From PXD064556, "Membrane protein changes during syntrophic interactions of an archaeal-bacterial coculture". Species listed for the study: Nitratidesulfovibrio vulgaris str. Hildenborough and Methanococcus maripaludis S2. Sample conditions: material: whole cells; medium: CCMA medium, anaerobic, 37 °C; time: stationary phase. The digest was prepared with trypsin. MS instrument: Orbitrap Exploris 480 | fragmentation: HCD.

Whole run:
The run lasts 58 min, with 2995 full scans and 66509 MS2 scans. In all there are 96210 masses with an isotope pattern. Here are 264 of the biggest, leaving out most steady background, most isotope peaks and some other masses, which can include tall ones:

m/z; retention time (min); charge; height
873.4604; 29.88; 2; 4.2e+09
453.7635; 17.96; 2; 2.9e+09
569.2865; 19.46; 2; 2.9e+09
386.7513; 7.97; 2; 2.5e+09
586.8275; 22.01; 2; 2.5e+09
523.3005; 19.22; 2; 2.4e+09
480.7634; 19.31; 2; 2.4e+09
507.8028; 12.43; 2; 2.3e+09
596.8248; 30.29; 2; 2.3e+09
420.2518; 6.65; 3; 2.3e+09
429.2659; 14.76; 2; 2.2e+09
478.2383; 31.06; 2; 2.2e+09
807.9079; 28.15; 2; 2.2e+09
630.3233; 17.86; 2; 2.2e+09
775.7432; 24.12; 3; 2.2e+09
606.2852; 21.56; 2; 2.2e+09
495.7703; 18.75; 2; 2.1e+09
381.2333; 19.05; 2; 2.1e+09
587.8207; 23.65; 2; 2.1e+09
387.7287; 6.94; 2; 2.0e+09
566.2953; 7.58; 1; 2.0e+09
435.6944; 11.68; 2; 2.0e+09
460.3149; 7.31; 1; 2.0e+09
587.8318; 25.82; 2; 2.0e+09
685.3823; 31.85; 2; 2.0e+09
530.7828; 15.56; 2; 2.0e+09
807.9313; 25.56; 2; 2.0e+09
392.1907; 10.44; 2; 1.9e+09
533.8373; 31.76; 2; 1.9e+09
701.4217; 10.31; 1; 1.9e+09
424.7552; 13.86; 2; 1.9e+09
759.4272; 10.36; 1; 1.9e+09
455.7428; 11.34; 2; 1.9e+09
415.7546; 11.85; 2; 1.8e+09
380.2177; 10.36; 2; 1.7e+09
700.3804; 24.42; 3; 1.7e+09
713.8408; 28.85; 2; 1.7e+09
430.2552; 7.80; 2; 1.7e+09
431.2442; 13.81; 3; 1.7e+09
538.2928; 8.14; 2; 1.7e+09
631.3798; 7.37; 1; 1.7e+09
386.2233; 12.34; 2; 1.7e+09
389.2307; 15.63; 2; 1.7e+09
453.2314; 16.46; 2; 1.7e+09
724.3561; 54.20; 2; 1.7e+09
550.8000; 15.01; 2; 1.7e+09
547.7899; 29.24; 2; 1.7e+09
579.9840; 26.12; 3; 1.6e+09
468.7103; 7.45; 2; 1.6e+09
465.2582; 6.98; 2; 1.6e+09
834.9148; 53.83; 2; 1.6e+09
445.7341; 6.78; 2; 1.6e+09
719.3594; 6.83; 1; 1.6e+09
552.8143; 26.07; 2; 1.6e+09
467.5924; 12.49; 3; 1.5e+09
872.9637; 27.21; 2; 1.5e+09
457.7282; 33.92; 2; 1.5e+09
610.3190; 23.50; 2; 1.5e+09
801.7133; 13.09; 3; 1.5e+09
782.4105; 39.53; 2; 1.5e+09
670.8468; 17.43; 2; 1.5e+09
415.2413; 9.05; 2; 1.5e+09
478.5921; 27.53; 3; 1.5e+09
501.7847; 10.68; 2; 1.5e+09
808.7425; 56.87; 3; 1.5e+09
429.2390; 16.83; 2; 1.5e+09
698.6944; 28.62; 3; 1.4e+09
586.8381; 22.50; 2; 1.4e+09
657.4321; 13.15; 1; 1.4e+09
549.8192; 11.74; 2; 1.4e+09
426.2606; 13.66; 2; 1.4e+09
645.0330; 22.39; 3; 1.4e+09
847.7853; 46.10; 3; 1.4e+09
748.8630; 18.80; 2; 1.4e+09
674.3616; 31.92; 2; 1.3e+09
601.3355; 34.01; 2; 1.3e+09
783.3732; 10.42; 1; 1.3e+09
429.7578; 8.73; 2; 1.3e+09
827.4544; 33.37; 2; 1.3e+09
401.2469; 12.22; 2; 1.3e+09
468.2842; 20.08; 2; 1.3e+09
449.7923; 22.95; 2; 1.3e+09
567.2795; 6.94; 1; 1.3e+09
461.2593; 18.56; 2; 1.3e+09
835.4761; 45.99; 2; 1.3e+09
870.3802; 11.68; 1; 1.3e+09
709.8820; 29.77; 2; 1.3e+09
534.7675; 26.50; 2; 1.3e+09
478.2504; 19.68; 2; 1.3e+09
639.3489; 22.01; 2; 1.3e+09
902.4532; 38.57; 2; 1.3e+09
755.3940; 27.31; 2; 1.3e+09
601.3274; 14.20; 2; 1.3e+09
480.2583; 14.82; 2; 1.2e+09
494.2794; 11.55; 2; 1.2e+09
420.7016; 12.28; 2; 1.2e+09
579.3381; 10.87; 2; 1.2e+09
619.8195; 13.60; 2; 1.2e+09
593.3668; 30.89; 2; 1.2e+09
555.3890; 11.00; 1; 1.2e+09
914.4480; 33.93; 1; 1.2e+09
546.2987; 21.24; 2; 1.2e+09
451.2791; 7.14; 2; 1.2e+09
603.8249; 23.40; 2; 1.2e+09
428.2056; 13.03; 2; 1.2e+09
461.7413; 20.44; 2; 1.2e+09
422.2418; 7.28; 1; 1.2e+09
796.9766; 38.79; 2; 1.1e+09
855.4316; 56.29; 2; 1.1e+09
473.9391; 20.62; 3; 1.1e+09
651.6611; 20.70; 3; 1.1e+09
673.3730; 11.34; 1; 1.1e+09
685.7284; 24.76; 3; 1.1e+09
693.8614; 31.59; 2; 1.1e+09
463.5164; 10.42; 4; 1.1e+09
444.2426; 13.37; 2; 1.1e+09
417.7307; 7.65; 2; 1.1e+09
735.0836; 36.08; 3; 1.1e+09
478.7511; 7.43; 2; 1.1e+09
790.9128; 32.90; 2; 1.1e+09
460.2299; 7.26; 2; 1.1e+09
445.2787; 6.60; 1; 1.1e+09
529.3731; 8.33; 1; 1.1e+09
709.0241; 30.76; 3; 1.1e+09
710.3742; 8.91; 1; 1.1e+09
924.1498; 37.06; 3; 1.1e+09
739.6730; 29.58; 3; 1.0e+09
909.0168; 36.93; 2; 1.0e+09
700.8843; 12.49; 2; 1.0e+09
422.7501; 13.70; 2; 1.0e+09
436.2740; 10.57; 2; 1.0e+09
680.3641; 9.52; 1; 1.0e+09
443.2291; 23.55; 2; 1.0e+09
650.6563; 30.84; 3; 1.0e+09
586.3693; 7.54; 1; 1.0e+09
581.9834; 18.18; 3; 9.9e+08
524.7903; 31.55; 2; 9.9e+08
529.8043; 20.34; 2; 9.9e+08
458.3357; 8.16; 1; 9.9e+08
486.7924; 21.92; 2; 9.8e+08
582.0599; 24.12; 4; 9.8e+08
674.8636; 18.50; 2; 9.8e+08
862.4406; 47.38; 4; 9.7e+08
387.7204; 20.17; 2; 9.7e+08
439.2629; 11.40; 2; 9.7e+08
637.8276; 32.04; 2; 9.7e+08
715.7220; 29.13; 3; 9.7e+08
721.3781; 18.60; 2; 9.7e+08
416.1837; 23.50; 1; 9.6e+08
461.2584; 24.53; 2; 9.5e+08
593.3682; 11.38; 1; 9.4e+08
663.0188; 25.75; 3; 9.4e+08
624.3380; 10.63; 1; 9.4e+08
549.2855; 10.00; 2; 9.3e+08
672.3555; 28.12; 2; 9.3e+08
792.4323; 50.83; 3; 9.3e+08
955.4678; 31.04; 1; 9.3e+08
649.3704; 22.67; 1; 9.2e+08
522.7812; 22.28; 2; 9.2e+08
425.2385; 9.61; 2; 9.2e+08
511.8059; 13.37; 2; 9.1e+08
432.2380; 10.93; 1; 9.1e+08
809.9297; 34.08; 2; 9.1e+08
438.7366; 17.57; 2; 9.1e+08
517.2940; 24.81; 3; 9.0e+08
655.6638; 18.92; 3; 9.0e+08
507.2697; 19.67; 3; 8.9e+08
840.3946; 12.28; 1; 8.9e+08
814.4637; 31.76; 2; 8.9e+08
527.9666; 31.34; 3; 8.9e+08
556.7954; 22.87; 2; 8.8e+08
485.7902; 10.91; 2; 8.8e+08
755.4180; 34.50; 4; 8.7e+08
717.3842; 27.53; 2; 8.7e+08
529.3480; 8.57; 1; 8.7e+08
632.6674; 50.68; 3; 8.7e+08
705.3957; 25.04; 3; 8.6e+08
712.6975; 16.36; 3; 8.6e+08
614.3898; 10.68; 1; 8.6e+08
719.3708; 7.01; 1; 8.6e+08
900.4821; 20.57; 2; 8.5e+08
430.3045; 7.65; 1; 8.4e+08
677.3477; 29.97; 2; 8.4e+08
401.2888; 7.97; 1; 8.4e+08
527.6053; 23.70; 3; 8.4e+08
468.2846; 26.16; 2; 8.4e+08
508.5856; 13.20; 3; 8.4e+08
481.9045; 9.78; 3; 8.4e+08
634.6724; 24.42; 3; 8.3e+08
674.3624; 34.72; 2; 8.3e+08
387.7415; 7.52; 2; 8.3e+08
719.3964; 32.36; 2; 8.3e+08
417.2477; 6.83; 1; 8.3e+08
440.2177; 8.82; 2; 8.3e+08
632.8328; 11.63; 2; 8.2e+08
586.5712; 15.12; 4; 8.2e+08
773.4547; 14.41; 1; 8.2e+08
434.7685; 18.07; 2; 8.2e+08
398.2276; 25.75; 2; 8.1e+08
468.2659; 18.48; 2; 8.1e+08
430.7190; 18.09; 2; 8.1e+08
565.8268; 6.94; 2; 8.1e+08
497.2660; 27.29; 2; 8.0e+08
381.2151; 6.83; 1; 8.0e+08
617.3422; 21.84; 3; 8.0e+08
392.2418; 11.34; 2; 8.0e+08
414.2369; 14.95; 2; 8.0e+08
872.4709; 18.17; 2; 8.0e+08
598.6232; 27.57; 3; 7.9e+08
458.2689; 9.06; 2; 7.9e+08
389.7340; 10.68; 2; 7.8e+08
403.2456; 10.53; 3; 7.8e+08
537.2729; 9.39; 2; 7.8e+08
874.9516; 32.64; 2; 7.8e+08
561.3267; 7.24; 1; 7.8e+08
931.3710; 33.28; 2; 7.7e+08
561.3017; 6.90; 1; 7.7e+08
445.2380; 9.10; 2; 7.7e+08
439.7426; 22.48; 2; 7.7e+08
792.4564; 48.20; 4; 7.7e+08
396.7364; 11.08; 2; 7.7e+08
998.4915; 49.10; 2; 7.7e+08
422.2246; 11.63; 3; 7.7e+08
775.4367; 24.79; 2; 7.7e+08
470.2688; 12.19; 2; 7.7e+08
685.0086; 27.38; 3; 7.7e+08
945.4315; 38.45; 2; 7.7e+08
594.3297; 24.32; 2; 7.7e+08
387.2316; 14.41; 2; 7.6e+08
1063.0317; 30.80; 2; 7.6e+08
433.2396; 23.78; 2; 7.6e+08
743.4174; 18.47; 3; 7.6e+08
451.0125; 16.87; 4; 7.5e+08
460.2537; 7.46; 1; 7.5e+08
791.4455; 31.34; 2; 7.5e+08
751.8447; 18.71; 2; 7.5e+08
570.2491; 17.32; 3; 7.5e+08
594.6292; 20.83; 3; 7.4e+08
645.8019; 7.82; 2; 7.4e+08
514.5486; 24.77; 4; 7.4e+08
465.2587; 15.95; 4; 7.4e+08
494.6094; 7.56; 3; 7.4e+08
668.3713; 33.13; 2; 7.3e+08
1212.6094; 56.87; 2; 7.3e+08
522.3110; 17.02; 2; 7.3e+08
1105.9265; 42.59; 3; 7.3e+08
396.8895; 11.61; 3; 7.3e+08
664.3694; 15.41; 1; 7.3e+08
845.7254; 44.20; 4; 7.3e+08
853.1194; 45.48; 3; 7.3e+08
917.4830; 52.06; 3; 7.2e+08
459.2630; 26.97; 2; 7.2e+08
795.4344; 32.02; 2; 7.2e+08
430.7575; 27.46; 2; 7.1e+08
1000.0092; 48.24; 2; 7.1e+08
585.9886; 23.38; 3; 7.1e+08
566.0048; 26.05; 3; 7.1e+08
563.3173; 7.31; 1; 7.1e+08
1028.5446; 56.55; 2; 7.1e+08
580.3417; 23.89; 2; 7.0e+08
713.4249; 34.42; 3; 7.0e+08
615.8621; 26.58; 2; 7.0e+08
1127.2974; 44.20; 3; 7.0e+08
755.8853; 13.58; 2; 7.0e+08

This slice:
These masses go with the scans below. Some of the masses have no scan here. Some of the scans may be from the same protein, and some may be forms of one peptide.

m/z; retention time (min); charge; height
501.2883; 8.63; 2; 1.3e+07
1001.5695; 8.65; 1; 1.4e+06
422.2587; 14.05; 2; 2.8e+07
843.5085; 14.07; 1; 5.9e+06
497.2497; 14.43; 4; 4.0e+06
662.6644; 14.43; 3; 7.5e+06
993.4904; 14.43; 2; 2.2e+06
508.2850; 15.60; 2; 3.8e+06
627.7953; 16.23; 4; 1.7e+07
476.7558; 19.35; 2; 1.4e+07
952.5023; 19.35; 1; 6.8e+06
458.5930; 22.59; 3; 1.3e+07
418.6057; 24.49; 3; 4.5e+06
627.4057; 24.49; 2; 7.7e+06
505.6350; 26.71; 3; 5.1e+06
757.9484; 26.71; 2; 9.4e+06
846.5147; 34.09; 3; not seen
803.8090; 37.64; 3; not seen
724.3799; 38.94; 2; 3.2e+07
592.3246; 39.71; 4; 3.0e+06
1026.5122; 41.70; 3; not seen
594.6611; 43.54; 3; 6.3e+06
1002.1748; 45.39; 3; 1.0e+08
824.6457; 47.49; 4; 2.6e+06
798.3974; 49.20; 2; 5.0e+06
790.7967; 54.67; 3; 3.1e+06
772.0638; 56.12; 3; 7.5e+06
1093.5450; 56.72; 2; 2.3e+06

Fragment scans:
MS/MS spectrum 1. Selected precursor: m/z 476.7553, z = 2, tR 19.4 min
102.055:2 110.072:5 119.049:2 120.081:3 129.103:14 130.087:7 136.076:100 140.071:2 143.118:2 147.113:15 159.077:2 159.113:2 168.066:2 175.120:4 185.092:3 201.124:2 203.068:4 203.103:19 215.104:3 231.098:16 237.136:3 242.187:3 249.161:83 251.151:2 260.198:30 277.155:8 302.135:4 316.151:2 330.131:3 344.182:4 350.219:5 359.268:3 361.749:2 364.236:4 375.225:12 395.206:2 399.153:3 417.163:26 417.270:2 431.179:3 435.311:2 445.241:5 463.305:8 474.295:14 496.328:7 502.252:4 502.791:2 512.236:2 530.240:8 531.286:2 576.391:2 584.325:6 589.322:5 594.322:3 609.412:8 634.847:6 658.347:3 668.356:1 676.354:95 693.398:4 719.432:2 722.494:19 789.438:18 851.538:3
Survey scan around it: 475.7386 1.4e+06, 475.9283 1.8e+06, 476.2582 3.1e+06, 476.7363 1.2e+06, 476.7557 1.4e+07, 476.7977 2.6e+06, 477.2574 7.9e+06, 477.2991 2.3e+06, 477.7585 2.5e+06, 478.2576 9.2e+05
Peptide call: YISDVDLK
Assignment confidence: confident
Runners-up: -
Source protein: Putative (R)-citramalate synthase CimA (cimA, Q6LYH3, Methanococcus maripaludis)
Ion assignments:
- 129.103: y1-H2O
- 130.087: y1-NH3
- 136.076: imm Y
- 147.113: y1
- 201.124: internal-IS
- 203.068: internal-SD
- 215.104: internal-DV
- 242.187: y2-H2O
- 249.161: a2
- 260.198: y2
- 277.155: b2
- 302.135: internal-SDV
- 316.151: internal-ISD
- 330.131: internal-DVD
- 375.225: y3
- 417.163: internal-SDVD
- 474.295: y4
- 589.322: y5
- 658.347: y6-H2O
- 676.354: y6
- 789.438: y7
Further peaks fit a co-eluting peptide: TELLHVIK (2+), giving b2 231.098, b3 344.182, y3 359.268, y4 496.328, b5 594.322, y5 609.412, b6 693.398, y6 722.494, y7 851.538

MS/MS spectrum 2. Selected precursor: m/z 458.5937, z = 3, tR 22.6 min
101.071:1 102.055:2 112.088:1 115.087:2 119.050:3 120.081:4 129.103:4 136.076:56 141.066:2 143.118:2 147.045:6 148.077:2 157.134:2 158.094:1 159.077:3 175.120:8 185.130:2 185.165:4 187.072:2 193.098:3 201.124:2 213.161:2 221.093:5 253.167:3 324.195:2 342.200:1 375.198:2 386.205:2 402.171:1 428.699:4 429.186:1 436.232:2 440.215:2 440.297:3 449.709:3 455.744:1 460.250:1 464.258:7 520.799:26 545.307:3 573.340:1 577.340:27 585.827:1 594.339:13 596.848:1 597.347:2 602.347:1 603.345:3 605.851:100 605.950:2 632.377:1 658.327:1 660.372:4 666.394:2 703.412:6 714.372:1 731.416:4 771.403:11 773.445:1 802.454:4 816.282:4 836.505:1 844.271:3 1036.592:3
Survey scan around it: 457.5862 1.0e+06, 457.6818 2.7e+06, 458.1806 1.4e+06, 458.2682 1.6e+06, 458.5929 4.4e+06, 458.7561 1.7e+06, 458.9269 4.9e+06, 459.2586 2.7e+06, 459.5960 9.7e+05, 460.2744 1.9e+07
Peptide call: YGLLRPEGIAER
Assignment confidence: confident
Runners-up: -
Source protein: AhpC/TSA family protein (DVU_3077, Q726M9, Nitratidesulfovibrio vulgaris)
Ion assignments:
- 102.055: imm E
- 112.088: imm R-NH3
- 136.076: imm Y
- 157.134: internal-IA-CO
- 158.094: y1-NH3
- 159.077: internal-EG-CO
- 175.120: y1
- 185.130: internal-IA
- 187.072: internal-EG
- 193.098: a2
- 221.093: b2
- 342.200: b6-NH3++
- 375.198: y3
- 386.205: y7++
- 440.297: internal-GLLR
- 455.744: y8-NH3++
- 464.258: y8++
- 520.799: y9++
- 545.307: y5
- 577.340: y10++
- 596.848: y11-H2O++
- 597.347: y11-H2O++ iso1
- 605.851: y11++
- 771.403: y7

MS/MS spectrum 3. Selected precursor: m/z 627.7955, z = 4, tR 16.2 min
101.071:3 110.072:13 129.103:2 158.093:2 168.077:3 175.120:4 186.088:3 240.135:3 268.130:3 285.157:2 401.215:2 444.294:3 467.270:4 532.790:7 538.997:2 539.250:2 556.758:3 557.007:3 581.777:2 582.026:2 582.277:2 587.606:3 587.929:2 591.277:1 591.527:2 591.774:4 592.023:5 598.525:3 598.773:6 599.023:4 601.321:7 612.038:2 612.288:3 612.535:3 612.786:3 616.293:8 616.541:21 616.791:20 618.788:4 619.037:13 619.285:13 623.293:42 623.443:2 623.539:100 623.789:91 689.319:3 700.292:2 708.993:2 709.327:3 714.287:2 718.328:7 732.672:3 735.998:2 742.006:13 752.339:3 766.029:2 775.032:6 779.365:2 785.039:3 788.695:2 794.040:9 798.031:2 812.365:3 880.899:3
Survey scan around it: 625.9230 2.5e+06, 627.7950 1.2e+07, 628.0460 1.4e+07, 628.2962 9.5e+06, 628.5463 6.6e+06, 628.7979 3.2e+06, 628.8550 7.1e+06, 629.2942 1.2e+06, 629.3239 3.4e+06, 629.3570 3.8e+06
Peptide call: no reliable match

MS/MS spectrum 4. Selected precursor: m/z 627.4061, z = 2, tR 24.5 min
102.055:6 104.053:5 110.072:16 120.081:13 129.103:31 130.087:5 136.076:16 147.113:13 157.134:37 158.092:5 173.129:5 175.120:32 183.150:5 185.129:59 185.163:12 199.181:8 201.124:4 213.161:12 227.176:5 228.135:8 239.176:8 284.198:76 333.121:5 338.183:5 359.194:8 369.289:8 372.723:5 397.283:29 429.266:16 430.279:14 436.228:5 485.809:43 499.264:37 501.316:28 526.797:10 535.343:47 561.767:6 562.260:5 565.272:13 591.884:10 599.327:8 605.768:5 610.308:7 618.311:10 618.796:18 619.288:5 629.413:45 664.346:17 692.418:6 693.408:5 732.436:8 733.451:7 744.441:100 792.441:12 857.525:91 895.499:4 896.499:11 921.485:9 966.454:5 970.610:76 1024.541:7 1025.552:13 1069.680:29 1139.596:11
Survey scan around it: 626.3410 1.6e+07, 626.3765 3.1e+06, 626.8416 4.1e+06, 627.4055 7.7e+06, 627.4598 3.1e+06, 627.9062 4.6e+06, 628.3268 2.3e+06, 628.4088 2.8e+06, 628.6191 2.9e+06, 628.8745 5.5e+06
Peptide call: ALVLIDKAGVVR
Assignment confidence: confident
Runners-up: -
Source protein: AhpC/TSA family protein (DVU_3077, Q726M9, Nitratidesulfovibrio vulgaris)
Ion assignments:
- 157.134: a2
- 158.092: y1-NH3
- 175.120: y1
- 185.129: b2
- 199.181: internal-LI-CO
- 213.161: internal-LV
- 227.176: internal-LI
- 228.135: internal-AGV
- 284.198: b3
- 369.289: a4
- 372.723: y7++
- 397.283: b4
- 429.266: y8++
- 430.279: y4
- 485.809: y9++
- 501.316: y5
- 535.343: y10++
- 591.884: y11++
- 629.413: y6
- 744.441: y7
- 857.525: y8
- 970.610: y9
- 1069.680: y10

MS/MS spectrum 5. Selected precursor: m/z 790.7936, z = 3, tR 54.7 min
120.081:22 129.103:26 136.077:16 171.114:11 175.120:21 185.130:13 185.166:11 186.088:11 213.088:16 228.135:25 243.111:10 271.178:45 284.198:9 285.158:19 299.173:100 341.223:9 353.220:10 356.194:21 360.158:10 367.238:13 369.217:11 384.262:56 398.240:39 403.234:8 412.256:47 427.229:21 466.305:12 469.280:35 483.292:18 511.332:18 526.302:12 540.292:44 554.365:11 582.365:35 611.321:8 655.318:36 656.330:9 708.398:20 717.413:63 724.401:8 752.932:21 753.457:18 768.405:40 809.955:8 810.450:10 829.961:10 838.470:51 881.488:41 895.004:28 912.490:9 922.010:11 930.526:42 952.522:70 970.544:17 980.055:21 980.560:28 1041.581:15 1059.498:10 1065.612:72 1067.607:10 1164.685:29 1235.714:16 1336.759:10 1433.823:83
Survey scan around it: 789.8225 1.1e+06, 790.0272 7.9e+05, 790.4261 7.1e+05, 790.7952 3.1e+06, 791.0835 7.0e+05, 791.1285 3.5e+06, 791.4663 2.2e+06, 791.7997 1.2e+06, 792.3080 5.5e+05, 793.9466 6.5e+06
Peptide call: LGGAIVAIGNAPTAVLALIDHLDR
Assignment confidence: confident
Runners-up: -
Source protein: Precorrin-8X methylmutase (cobH, Q726L9, Nitratidesulfovibrio vulgaris)
Ion assignments:
- 171.114: b2
- 175.120: y1
- 185.130: internal-AI
- 186.088: internal-NA
- 228.135: b3
- 243.111: internal-GNA
- 271.178: a4
- 284.198: internal-AIV
- 285.158: internal-IGN
- 299.173: b4
- 341.223: internal-GAIV
- 356.194: internal-AIGN
- 369.217: internal-PTAV
- 384.262: a5
- 403.234: y3
- 412.256: b5
- 511.332: b6
- 540.292: y4
- 582.365: b7
- 655.318: y5
- 708.398: y13-H2O++
- 717.413: y13++
- 752.932: y14++
- 768.405: y6
- 809.955: y15++
- 810.450: y15++ iso1
- 829.961: y16-NH3++
- 838.470: y16++
- 881.488: y7
- 895.004: y17++
- 922.010: y18-NH3++
- 930.526: y18++
- 952.522: y8
- 980.055: y19++
- 980.560: y19++ iso1
- 1065.612: y9
- 1164.685: y10
- 1235.714: y11
- 1336.759: y12
- 1433.823: y13

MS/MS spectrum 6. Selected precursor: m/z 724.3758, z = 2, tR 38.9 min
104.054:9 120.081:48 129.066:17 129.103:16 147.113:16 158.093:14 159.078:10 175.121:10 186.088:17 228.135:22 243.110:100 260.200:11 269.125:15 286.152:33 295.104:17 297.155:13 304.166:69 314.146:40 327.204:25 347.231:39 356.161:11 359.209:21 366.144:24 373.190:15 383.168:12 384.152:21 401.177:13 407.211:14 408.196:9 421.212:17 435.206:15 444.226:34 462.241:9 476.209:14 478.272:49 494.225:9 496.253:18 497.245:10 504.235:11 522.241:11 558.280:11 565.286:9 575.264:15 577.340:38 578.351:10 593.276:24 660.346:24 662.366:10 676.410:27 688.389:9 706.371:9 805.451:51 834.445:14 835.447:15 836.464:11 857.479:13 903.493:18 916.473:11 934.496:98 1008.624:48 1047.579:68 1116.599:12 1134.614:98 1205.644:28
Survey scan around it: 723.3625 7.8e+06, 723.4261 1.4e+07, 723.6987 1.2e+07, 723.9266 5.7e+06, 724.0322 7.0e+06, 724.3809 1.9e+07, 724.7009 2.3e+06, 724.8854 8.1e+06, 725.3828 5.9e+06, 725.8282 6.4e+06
Peptide call: AGNASLEEVVMSLK
Assignment confidence: probable
Runners-up: -
Source protein: Putative (R)-citramalate synthase CimA (cimA, Q6LYH3, Methanococcus maripaludis)
Ion assignments:
- 104.054: imm M
- 129.066: b2
- 129.103: y1-H2O
- 147.113: y1
- 158.093: internal-NA-CO
- 159.078: internal-AS
- 186.088: internal-NA
- 243.110: b3
- 260.200: y2
- 286.152: a4
- 314.146: b4
- 347.231: y3
- 383.168: b5-H2O
- 384.152: b5-NH3
- 401.177: b5
- 478.272: y4
- 496.253: b6-H2O
- 577.340: y5
- 660.346: y12++
- 676.410: y6
- 805.451: y7
- 934.496: y8
- 1047.579: y9
- 1116.599: y10-H2O
- 1134.614: y10
- 1205.644: y11

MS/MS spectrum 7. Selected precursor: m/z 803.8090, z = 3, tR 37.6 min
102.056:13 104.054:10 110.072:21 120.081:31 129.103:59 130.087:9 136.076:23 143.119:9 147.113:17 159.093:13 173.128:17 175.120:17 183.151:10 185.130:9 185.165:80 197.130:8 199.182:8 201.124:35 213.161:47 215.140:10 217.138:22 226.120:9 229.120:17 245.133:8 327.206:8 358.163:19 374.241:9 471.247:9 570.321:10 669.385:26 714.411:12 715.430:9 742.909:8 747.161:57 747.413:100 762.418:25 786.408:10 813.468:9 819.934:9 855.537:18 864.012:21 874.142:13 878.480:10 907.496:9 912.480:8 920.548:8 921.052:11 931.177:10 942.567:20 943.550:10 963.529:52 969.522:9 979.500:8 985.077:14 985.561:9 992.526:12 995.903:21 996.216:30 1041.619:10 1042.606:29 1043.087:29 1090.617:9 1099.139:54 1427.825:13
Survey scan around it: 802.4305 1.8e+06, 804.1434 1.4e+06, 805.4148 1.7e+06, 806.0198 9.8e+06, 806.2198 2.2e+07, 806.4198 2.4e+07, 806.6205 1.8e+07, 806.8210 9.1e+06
Peptide call: VILDEITVVSGNKVSPLASINLK
Assignment confidence: confident
Runners-up: -
Source protein: Putative (R)-citramalate synthase CimA (cimA, Q6LYH3, Methanococcus maripaludis)
Ion assignments:
- 102.056: imm E
- 129.103: y1-H2O
- 130.087: y1-NH3
- 147.113: y1
- 185.165: a2
- 213.161: b2
- 358.163: internal-LDE
- 374.241: y3
- 471.247: internal-ILDE
- 570.321: b5
- 714.411: y14++
- 813.468: y16++
- 855.537: y8
- 864.012: y17++
- 920.548: y18++
- 921.052: y18++ iso1
- 942.567: y9
- 985.077: y19++
- 1041.619: y10
- 1090.617: y21-NH3++
- 1099.139: y21++
- 1427.825: y14

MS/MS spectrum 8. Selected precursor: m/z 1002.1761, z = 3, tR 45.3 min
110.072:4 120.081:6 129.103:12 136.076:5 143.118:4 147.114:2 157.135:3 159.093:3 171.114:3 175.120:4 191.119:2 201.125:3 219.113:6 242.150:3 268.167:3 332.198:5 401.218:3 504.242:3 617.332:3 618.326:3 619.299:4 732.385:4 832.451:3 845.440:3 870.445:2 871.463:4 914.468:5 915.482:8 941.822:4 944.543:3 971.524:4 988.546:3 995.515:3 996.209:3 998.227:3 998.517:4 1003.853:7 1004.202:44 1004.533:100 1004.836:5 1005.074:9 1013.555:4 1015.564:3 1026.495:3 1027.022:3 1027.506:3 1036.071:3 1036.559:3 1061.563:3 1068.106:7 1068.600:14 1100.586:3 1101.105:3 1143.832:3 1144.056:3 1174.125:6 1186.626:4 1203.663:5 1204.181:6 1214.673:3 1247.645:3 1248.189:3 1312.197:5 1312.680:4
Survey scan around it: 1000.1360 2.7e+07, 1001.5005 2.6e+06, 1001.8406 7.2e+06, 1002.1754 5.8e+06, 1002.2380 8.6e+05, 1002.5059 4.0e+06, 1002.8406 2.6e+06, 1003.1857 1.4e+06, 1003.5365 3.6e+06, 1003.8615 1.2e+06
Peptide call: no peptide assigned

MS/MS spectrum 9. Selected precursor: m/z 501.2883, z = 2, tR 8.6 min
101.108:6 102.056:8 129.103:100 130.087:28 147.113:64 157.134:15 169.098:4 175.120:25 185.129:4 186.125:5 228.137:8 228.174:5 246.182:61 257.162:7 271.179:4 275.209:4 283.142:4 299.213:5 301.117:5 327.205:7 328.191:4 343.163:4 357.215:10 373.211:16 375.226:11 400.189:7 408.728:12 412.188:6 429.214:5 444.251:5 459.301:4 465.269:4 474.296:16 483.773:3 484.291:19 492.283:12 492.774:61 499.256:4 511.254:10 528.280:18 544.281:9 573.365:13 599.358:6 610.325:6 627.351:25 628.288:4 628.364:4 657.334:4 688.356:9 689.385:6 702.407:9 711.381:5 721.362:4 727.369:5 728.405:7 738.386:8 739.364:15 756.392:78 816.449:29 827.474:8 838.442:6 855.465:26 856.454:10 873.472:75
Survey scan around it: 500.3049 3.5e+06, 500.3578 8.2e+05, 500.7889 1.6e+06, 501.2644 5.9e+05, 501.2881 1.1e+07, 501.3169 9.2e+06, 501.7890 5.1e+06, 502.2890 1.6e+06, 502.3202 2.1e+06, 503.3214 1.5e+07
Peptide call: KGNEVVEVK
Assignment confidence: confident
Runners-up: -
Source protein: Putative (R)-citramalate synthase CimA (cimA, Q6LYH3, Methanococcus maripaludis)
Ion assignments:
- 101.108: a1
- 102.056: imm E
- 129.103: y1-H2O
- 130.087: y1-NH3
- 147.113: y1
- 169.098: b2-NH3
- 186.125: b2
- 228.174: y2-H2O
- 246.182: y2
- 283.142: b3-NH3
- 301.117: internal-GNE
- 328.191: internal-EVV
- 343.163: internal-NEV
- 357.215: y3-H2O
- 375.226: y3
- 408.728: y7++
- 412.188: b4-NH3
- 429.214: b4
- 474.296: y4
- 492.283: prec-H2O++
- 492.774: prec-NH3++
- 511.254: b5-NH3
- 528.280: b5
- 573.365: y5
- 599.358: a6
- 610.325: b6-NH3
- 627.351: b6
- 702.407: y6
- 738.386: b7-H2O
- 739.364: b7-NH3
- 756.392: b7
- 816.449: y7
- 838.442: b8-NH3
- 855.465: b8
- 856.454: y8-NH3
- 873.472: y8

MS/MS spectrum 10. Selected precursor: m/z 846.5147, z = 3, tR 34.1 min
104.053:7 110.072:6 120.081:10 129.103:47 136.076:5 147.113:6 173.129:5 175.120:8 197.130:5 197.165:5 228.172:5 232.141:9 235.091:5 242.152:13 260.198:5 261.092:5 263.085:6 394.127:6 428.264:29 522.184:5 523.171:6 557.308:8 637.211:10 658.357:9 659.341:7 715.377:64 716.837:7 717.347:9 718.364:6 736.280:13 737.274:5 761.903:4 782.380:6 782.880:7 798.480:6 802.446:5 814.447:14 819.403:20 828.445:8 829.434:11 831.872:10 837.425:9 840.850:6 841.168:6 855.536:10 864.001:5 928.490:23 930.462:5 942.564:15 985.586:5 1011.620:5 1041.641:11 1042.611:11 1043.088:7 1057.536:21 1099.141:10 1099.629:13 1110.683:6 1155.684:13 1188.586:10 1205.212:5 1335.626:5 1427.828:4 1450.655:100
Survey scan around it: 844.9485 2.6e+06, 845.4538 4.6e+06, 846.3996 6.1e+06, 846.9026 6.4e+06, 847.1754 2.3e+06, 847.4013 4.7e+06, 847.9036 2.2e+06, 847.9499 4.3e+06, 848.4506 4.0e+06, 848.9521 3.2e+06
Compared with scan 7, this peptide measures about 128.12 Da heavier. Shared peaks include scan 7's y1, y8, y9, y10, y14, y17++ and y21++.
Peptide call: KVILDEITVVSGNKVSPLASINLK
Assignment confidence: probable
Runners-up: -
Source protein: Putative (R)-citramalate synthase CimA (cimA, Q6LYH3, Methanococcus maripaludis)
Ion assignments:
- 129.103: y1-H2O
- 147.113: y1
- 228.172: b2
- 260.198: y2
- 428.264: y8++
- 798.480: b15++
- 855.536: y8
- 864.001: y17++
- 942.564: y9
- 1011.620: b9
- 1041.641: y10
- 1042.611: y20++
- 1099.141: y21++
- 1110.683: b10
- 1155.684: y22++
- 1205.212: y23++
- 1427.828: y14

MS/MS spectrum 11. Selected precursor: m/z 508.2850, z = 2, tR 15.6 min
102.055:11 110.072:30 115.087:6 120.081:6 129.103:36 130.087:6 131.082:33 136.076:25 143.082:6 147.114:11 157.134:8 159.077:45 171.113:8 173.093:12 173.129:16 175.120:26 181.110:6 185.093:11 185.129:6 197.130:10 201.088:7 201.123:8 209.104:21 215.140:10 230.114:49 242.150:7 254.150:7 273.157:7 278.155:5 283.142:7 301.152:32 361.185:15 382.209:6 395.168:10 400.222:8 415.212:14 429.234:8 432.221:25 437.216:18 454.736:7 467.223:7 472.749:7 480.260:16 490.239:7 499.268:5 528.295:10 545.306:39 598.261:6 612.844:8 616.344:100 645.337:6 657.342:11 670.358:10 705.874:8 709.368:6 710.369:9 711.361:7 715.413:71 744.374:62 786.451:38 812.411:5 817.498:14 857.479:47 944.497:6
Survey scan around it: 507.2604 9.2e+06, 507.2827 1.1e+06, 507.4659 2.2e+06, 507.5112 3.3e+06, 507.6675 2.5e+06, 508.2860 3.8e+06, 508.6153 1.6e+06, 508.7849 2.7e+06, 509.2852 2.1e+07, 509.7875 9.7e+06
Peptide call: SAAAVALAGER
Assignment confidence: confident
Runners-up: -
Source protein: Precorrin-8X methylmutase (cobH, Q726L9, Nitratidesulfovibrio vulgaris)
Ion assignments:
- 102.055: imm E
- 115.087: internal-AA-CO
- 131.082: a2
- 143.082: internal-AA
- 157.134: internal-AL-CO
- 159.077: b2
- 171.113: internal-AV
- 175.120: y1
- 185.129: internal-AL
- 230.114: b3
- 242.150: internal-AAV
- 273.157: y5++
- 283.142: b4-H2O
- 301.152: b4
- 361.185: y3
- 382.209: b5-H2O
- 400.222: b5
- 432.221: y4
- 545.306: y5
- 616.344: y6
- 715.413: y7
- 786.451: y8
- 857.479: y9

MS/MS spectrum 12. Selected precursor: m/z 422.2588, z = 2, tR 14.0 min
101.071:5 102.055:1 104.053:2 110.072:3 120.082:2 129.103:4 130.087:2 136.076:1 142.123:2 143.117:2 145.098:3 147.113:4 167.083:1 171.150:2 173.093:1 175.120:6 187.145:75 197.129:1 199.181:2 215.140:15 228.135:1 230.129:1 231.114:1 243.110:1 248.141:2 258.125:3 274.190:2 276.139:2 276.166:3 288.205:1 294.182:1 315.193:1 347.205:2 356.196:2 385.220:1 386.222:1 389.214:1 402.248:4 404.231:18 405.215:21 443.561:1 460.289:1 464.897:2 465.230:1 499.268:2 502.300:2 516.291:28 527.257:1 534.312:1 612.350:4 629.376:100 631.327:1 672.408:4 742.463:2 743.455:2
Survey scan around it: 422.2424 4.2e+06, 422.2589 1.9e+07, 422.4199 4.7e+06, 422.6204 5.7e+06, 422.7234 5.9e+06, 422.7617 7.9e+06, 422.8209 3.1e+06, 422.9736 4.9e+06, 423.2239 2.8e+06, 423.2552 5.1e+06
Peptide call: TIINQVR
Assignment confidence: confident
Runners-up: -
Source protein: Putative (R)-citramalate synthase CimA (cimA, Q6LYH3, Methanococcus maripaludis)
Ion assignments:
- 101.071: imm Q
- 175.120: y1
- 187.145: a2
- 197.129: b2-H2O
- 215.140: b2
- 228.135: internal-IN
- 243.110: internal-NQ
- 274.190: y2
- 315.193: y5++
- 356.196: internal-INQ
- 385.220: y3-NH3
- 402.248: y3
- 499.268: y4-NH3
- 516.291: y4
- 612.350: y5-NH3
- 629.376: y5
- 742.463: y6

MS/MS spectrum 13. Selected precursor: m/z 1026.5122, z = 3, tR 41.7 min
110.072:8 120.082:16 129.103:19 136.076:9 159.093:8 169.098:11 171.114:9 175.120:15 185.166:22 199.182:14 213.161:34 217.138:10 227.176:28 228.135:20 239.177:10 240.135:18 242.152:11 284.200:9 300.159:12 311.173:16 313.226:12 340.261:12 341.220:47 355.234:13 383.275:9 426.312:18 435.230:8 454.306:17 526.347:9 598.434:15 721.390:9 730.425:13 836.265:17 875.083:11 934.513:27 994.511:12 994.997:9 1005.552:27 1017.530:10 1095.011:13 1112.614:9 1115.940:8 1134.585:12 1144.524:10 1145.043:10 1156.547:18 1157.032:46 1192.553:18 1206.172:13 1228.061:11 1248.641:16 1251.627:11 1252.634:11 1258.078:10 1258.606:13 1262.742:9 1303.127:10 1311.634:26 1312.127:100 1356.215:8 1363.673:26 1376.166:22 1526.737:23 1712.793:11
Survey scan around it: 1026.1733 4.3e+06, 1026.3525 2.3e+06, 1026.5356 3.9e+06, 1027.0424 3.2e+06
Peptide call: no reliable match
Several fragments fit a peptide of similar m/z: LIIWYDNEAGFTNQLVR (2+), giving y1 175.120, b2 227.176, b3 340.261, y6 730.425, y8 934.513, y9 1005.552, y10 1134.585, y11 1248.641, y14 1712.793

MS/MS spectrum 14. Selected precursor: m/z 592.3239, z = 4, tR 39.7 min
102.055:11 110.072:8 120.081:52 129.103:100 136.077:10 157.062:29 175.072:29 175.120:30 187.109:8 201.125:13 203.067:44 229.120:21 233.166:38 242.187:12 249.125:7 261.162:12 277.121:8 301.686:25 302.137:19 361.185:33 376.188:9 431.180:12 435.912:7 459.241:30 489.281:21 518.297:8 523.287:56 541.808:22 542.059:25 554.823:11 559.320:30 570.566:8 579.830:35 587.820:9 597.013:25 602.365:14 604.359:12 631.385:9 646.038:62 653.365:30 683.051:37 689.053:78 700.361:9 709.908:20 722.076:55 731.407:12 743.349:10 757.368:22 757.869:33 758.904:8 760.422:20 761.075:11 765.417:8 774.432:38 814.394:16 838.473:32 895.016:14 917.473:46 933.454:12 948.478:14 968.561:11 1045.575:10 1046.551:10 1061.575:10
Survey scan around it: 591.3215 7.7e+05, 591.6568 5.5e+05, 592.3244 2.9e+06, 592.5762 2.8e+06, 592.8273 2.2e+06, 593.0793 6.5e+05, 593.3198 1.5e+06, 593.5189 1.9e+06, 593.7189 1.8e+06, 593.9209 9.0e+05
Peptide call: SDVEFLKELFLKGEELKADR
Assignment confidence: confident
Runners-up: -
Source protein: Putative (R)-citramalate synthase CimA (cimA, Q6LYH3, Methanococcus maripaludis)
Ion assignments:
- 102.055: imm E
- 120.081: imm F
- 175.072: a2
- 175.120: y1
- 201.125: internal-VE-CO
- 203.067: b2
- 229.120: internal-VE
- 233.166: internal-FL-CO
- 242.187: internal-LK
- 249.125: internal-EF-CO
- 261.162: internal-FL
- 277.121: internal-EF
- 301.686: y5++
- 302.137: b3
- 361.185: y3
- 376.188: internal-VEF
- 431.180: b4
- 435.912: y11+++
- 459.241: y8++
- 489.281: y4
- 518.297: internal-EFLK
- 523.287: y9++
- 541.808: y18++++
- 542.059: y18++++ iso1
- 559.320: y14+++
- 570.566: y19++++
- 579.830: y10++
- 587.820: prec-H2O++++
- 597.013: y15+++
- 602.365: y5
- 646.038: y16+++
- 653.365: y11++
- 689.053: y17+++
- 709.908: y12++
- 722.076: y18+++
- 731.407: y6
- 760.422: y19+++
- 765.417: y13-H2O++
- 774.432: y13++
- 838.473: y14++
- 895.016: y15++
- 917.473: y8
- 948.478: b8
- 968.561: y16++
- 1045.575: y9

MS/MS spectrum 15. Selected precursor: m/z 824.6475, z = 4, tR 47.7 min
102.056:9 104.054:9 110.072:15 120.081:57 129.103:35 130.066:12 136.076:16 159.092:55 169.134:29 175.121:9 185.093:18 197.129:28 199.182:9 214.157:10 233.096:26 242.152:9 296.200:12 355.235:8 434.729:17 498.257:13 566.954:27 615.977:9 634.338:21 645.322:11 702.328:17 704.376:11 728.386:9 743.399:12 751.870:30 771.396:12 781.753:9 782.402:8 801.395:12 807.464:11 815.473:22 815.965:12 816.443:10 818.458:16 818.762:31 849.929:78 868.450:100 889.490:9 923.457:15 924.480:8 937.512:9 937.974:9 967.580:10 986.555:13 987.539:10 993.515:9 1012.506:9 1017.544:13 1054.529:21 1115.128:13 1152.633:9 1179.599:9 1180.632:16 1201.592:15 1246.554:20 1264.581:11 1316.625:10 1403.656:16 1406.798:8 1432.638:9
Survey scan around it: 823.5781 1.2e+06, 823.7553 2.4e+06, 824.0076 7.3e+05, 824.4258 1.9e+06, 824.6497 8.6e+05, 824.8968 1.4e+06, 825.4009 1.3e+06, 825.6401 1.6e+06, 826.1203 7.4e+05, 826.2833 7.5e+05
Peptide call: EMGTDAAGHPSPLWFPVVSDFWPHGAVTMR
Assignment confidence: probable
Runners-up: -
Source protein: AhpC/TSA family protein (DVU_3077, Q726M9, Nitratidesulfovibrio vulgaris)
Ion assignments:
- 102.056: a1
- 104.054: imm M
- 110.072: imm H
- 120.081: imm F
- 159.092: imm W
- 169.134: internal-PV-CO
- 175.121: y1
- 185.093: internal-PS
- 197.129: internal-PV
- 233.096: a2
- 296.200: internal-PVV
- 434.729: y8++
- 498.257: internal-PVVSD
- 566.954: y15+++
- 615.977: y16+++
- 634.338: y6
- 645.322: internal-PVVSDF
- 702.328: y12++
- 751.870: y13++
- 771.396: y7
- 801.395: y14++
- 849.929: y15++
- 868.450: y8
- 923.457: y16++
- 1012.506: y28+++
- 1054.529: y9
- 1201.592: y10
- 1246.554: b13-H2O
- 1264.581: b13
- 1316.625: y11
- 1403.656: y12
- 1432.638: b14-H2O

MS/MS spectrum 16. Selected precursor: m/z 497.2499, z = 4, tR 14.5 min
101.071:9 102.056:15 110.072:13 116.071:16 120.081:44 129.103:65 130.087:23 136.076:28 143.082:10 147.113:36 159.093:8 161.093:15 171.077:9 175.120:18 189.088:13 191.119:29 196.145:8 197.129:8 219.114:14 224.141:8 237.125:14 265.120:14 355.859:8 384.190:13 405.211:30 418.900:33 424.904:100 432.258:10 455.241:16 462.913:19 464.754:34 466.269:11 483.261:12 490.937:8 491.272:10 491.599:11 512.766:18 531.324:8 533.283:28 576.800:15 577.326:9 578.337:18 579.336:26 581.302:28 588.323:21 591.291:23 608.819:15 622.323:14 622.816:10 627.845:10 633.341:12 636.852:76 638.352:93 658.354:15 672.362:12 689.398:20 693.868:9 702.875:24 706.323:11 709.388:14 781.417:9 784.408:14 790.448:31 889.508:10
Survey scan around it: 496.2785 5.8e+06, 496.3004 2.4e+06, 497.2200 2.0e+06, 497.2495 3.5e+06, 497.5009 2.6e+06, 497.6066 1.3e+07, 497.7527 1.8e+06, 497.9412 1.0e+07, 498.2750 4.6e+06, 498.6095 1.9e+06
Peptide call: STETYEPIHPETVGNRR
Assignment confidence: probable
Runners-up: -
Source protein: Putative (R)-citramalate synthase CimA (cimA, Q6LYH3, Methanococcus maripaludis)
Ion assignments:
- 102.056: imm E
- 110.072: imm H
- 136.076: imm Y
- 161.093: a2
- 171.077: b2-H2O
- 175.120: y1
- 189.088: b2
- 355.859: y9+++
- 464.754: y8++
- 533.283: y9++
- 638.352: y11++
- 693.868: y12-H2O++
- 702.875: y12++
- 784.408: y13++
Further peaks fit a co-eluting peptide: FAPGTQVTGTVEKR (3+), giving b2 219.114, y3 432.258, y4 531.324, y6 689.398, y7 790.448

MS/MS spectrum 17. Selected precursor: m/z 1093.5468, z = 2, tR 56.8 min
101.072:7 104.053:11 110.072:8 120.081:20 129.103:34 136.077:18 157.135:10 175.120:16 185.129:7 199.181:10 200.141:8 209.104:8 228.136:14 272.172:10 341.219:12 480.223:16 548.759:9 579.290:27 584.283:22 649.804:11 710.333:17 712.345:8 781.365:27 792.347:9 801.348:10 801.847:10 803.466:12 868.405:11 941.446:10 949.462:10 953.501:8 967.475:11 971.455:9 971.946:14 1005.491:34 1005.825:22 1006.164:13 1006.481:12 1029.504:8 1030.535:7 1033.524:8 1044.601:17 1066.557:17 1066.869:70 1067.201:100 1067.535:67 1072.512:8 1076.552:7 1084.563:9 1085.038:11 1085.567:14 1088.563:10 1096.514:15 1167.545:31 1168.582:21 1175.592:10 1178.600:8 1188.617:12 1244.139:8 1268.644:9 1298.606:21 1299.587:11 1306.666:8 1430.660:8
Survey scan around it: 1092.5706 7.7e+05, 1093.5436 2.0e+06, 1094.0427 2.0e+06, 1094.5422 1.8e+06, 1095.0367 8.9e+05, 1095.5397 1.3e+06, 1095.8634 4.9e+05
Peptide call: AHGDVVMASVEAMMDGINLLI
Assignment confidence: confident
Runners-up: -
Source protein: Putative (R)-citramalate synthase CimA (cimA, Q6LYH3, Methanococcus maripaludis)
Ion assignments:
- 104.053: imm M
- 110.072: imm H
- 209.104: b2
- 341.219: internal-INL
- 480.223: b5
- 548.759: b11++
- 579.290: b6
- 584.283: b12++
- 649.804: b13++
- 710.333: b7
- 781.365: b8
- 792.347: b16-H2O++
- 801.348: b16++
- 801.847: b16++ iso1
- 868.405: b9
- 949.462: b10-H2O
- 967.475: b10
- 971.455: b19++
- 1085.038: prec-NH3++
- 1096.514: b11
- 1167.545: b12
- 1298.606: b13

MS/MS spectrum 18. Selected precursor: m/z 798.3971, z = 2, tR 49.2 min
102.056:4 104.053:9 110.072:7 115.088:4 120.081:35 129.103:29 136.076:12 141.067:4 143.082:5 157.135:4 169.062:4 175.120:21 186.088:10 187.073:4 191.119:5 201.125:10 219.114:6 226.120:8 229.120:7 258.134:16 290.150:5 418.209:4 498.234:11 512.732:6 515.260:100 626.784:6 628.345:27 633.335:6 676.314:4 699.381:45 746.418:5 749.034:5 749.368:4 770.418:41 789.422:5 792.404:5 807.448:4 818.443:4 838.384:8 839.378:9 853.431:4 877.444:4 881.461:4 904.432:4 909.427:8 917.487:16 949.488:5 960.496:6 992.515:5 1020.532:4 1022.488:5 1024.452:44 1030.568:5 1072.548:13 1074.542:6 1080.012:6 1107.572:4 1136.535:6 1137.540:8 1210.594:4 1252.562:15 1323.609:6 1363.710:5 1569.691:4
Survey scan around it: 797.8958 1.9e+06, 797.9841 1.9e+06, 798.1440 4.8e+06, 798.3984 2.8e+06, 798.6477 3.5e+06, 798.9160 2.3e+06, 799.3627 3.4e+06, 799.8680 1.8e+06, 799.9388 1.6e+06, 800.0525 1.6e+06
Peptide call: none found
Several fragments fit a peptide of similar m/z: ANYDRFAADIDAMDKKFADLFAALPQDR (4+), giving y1 175.120, b2 186.088, y4 515.260, y5 628.345, y6 699.381, y7 770.418, b7 838.384, b8 909.427, y8 917.487, b9 1024.452, y9 1030.568, b10 1137.540, b11 1252.562

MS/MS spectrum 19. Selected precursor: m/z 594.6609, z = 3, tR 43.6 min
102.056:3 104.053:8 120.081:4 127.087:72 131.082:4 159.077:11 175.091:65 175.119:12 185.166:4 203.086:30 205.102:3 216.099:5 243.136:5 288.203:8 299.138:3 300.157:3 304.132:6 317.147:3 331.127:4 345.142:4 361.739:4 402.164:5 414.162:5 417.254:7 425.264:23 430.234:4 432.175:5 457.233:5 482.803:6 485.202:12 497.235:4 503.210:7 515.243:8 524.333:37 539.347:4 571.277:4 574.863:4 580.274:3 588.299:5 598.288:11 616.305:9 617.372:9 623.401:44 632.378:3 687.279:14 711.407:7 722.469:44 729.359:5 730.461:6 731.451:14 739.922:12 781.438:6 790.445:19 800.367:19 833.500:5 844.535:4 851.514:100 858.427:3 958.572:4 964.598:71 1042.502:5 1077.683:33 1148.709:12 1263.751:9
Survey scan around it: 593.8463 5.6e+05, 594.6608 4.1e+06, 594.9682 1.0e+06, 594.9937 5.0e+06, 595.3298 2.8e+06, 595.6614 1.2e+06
Peptide call: AMTGGTDALIEVVVHLR
Assignment confidence: confident
Runners-up: -
Source protein: Putative (R)-citramalate synthase CimA (cimA, Q6LYH3, Methanococcus maripaludis)
Ion assignments:
- 102.056: imm E
- 104.053: imm M
- 131.082: internal-TG-CO
- 159.077: internal-TG
- 175.091: a2
- 175.119: y1
- 203.086: b2
- 216.099: internal-TGG
- 243.136: internal-IE
- 288.203: y2
- 300.157: internal-DAL
- 304.132: b3
- 317.147: internal-TGGT
- 331.127: internal-GGTD
- 345.142: internal-GTDA
- 361.739: y6++
- 417.254: y7-H2O++
- 425.264: y3
- 482.803: y8++
- 524.333: y4
- 539.347: y9++
- 574.863: y10++
- 623.401: y5
- 632.378: y11++
- 687.279: b8-H2O
- 711.407: y13++
- 722.469: y6
- 739.922: y14++
- 781.438: y15-H2O++
- 790.445: y15++
- 800.367: b9-H2O
- 833.500: y7-H2O
- 851.514: y7
- 964.598: y8
- 1077.683: y9
- 1263.751: y11

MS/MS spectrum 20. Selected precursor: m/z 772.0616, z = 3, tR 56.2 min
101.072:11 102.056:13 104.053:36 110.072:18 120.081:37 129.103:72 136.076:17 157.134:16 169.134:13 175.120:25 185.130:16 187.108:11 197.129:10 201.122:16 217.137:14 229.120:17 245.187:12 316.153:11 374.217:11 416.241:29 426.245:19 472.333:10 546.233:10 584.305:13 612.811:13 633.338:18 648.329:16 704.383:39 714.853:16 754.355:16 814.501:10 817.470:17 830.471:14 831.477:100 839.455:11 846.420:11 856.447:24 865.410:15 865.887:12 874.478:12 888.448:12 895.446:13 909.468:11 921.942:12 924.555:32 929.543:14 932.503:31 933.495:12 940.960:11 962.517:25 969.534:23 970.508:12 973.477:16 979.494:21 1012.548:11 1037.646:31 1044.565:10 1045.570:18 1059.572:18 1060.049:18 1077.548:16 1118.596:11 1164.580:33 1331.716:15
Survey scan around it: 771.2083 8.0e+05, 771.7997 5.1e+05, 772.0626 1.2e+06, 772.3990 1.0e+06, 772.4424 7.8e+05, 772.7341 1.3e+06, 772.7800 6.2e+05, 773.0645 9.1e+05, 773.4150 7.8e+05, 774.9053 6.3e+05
Compared with scan 17, the neutral mass is about 128.08 Da heavier. Shifted by that mass, divided by the ion's charge: that scan's b8 to 909.468 (b9 here), b11++ to 612.811 (b12++ here), b12++ to 648.329 (b13++ here).
Peptide call: KAHGDVVMASVEAMMDGINLLI
Assignment confidence: possible
Runners-up: -
Source protein: Putative (R)-citramalate synthase CimA (cimA, Q6LYH3, Methanococcus maripaludis), if the peptide is right
Ion assignments:
- 102.056: imm E
- 104.053: imm M
- 110.072: imm H
- 245.187: y2
- 612.811: b12++
- 648.329: b13++
- 909.468: b9
- 921.942: b18++

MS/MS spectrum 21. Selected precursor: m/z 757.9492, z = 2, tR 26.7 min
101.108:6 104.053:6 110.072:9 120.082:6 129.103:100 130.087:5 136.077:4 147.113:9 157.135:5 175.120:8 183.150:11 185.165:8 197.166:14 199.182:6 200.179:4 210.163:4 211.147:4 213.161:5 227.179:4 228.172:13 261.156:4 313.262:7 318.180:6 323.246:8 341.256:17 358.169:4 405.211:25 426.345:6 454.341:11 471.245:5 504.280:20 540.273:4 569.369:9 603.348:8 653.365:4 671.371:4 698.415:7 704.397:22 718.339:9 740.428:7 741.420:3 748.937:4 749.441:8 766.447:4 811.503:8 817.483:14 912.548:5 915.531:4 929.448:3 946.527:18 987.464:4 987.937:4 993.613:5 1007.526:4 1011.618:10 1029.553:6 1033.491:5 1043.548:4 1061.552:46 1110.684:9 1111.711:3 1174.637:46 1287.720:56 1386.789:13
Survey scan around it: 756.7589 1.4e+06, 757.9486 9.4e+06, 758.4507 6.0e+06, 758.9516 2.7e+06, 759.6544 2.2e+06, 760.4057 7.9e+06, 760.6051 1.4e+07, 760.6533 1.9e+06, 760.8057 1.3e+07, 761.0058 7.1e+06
Compared with scan 10, this peptide measures about 1022.64 Da lighter. The peaks in common include that scan's b2, b9, b10 and y1.
Peptide call: KVILDEITVVSGNK
Assignment confidence: confident
Runners-up: -
Source protein: Putative (R)-citramalate synthase CimA (cimA, Q6LYH3, Methanococcus maripaludis)
Ion assignments:
- 101.108: a1
- 129.103: y1-H2O
- 130.087: y1-NH3
- 147.113: y1
- 185.165: internal-VI-CO
- 199.182: internal-IL-CO
- 200.179: a2
- 210.163: b2-H2O
- 211.147: b2-NH3
- 213.161: internal-VI
- 227.179: internal-IL
- 228.172: b2
- 261.156: y2
- 313.262: a3
- 318.180: y3
- 323.246: b3-H2O
- 341.256: b3
- 405.211: y4
- 426.345: a4
- 454.341: b4
- 471.245: internal-ILDE
- 504.280: y5
- 569.369: b5
- 603.348: y6
- 698.415: b6
- 704.397: y7
- 748.937: prec-H2O++
- 811.503: b7
- 817.483: y8
- 912.548: b8
- 946.527: y9
- 1011.618: b9
- 1043.548: y10-H2O
- 1061.552: y10
- 1110.684: b10
- 1174.637: y11
- 1287.720: y12
- 1386.789: y13

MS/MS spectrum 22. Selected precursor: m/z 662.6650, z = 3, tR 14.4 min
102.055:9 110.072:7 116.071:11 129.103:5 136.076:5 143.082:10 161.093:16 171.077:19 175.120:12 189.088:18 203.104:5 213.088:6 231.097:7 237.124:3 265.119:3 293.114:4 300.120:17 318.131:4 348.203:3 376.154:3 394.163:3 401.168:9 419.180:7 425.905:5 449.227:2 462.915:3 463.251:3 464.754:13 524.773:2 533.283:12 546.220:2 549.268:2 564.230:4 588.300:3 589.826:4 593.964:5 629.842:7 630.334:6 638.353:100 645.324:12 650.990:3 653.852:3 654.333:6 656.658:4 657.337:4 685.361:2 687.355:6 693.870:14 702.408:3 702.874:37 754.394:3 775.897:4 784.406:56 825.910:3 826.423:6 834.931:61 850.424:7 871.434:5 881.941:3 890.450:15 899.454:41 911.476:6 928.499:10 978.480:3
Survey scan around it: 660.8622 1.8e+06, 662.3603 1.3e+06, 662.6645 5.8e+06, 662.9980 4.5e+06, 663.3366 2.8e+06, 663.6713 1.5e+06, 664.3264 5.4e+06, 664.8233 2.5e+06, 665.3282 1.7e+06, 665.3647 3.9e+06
Same neutral mass as scan 16, at another charge and at about the same time. Shared peaks include scan 16's b2, y1, y8++, y9++, y11++, y12++ and y13++.
Peptide call: STETYEPIHPETVGNRR
Assignment confidence: confident
Runners-up: -
Source protein: Putative (R)-citramalate synthase CimA (cimA, Q6LYH3, Methanococcus maripaludis)
Ion assignments:
- 102.055: imm E
- 110.072: imm H
- 136.076: imm Y
- 161.093: a2
- 171.077: b2-H2O
- 175.120: y1
- 189.088: b2
- 203.104: internal-TE-CO
- 213.088: internal-TE-H2O
- 231.097: internal-TE
- 237.124: internal-TY-CO
- 265.119: internal-TY
- 293.114: internal-YE
- 300.120: b3-H2O
- 318.131: b3
- 348.203: internal-PIH
- 376.154: internal-ETY-H2O
- 394.163: internal-ETY
- 401.168: b4-H2O
- 419.180: b4
- 464.754: y8++
- 524.773: y9-NH3++
- 533.283: y9++
- 564.230: b5-H2O
- 589.826: y10++
- 629.842: y11-NH3++
- 638.353: y11++
- 656.658: prec-H2O+++
- 693.870: y12-H2O++
- 702.408: y6
- 702.874: y12++
- 775.897: y13-NH3++
- 784.406: y13++
- 826.423: y14-NH3++
- 834.931: y14++
- 890.450: y15-H2O++
- 899.454: y15++
- 911.476: y8-NH3
- 928.499: y8

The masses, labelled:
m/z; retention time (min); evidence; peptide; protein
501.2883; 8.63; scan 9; KGNEVVEVK; cimA
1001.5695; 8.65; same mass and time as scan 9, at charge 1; KGNEVVEVK; cimA
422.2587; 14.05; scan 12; TIINQVR; cimA
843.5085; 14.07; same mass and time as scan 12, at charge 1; TIINQVR; cimA
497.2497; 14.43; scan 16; STETYEPIHPETVGNRR; cimA
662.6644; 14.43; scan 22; STETYEPIHPETVGNRR; cimA
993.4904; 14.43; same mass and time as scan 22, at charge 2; STETYEPIHPETVGNRR; cimA
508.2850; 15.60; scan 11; SAAAVALAGER; cobH
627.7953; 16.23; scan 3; unknown; -
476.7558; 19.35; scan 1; YISDVDLK; cimA
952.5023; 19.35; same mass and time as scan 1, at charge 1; YISDVDLK; cimA
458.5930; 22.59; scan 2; YGLLRPEGIAER; AhpC/TSA family protein (Q726M9)
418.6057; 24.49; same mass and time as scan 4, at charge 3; ALVLIDKAGVVR; AhpC/TSA family protein (Q726M9)
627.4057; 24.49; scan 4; ALVLIDKAGVVR; AhpC/TSA family protein (Q726M9)
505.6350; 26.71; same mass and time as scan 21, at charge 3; KVILDEITVVSGNK; cimA
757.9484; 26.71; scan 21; KVILDEITVVSGNK; cimA
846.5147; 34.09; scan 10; KVILDEITVVSGNKVSPLASINLK; cimA
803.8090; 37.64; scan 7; VILDEITVVSGNKVSPLASINLK; cimA
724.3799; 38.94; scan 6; AGNASLEEVVMSLK; cimA
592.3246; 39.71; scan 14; SDVEFLKELFLKGEELKADR; cimA
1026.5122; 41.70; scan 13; unknown; -
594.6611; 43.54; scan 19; AMTGGTDALIEVVVHLR; cimA
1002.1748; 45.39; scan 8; unknown; -
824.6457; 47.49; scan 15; EMGTDAAGHPSPLWFPVVSDFWPHGAVTMR; AhpC/TSA family protein (Q726M9)
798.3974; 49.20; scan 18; unknown; -
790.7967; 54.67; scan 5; LGGAIVAIGNAPTAVLALIDHLDR; cobH
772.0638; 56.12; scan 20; KAHGDVVMASVEAMMDGINLLI (uncertain); cimA, if the peptide is right
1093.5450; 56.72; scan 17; AHGDVVMASVEAMMDGINLLI; cimA

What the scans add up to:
- Scans 1, 6, 7, 9, 10, 12, 14, 16, 17, 19, 21 and 22: 11 peptides of Putative (R)-citramalate synthase CimA (cimA, Q6LYH3, Methanococcus maripaludis). These scans cover residues 139-158, 225-238, 293-309, 354-368, 375-398, 445-470 and 472-492 of its 492 residues. Scan 20 may belong here too.
- Scans 2, 4 and 15: 3 peptides of AhpC/TSA family protein (DVU_3077, Q726M9, Nitratidesulfovibrio vulgaris). These scans cover residues 173-226 of its 253 residues.
- Scans 5 and 11: 2 peptides of Precorrin-8X methylmutase (cobH, Q726L9, Nitratidesulfovibrio vulgaris). These scans cover residues 120-154 of its 213 residues.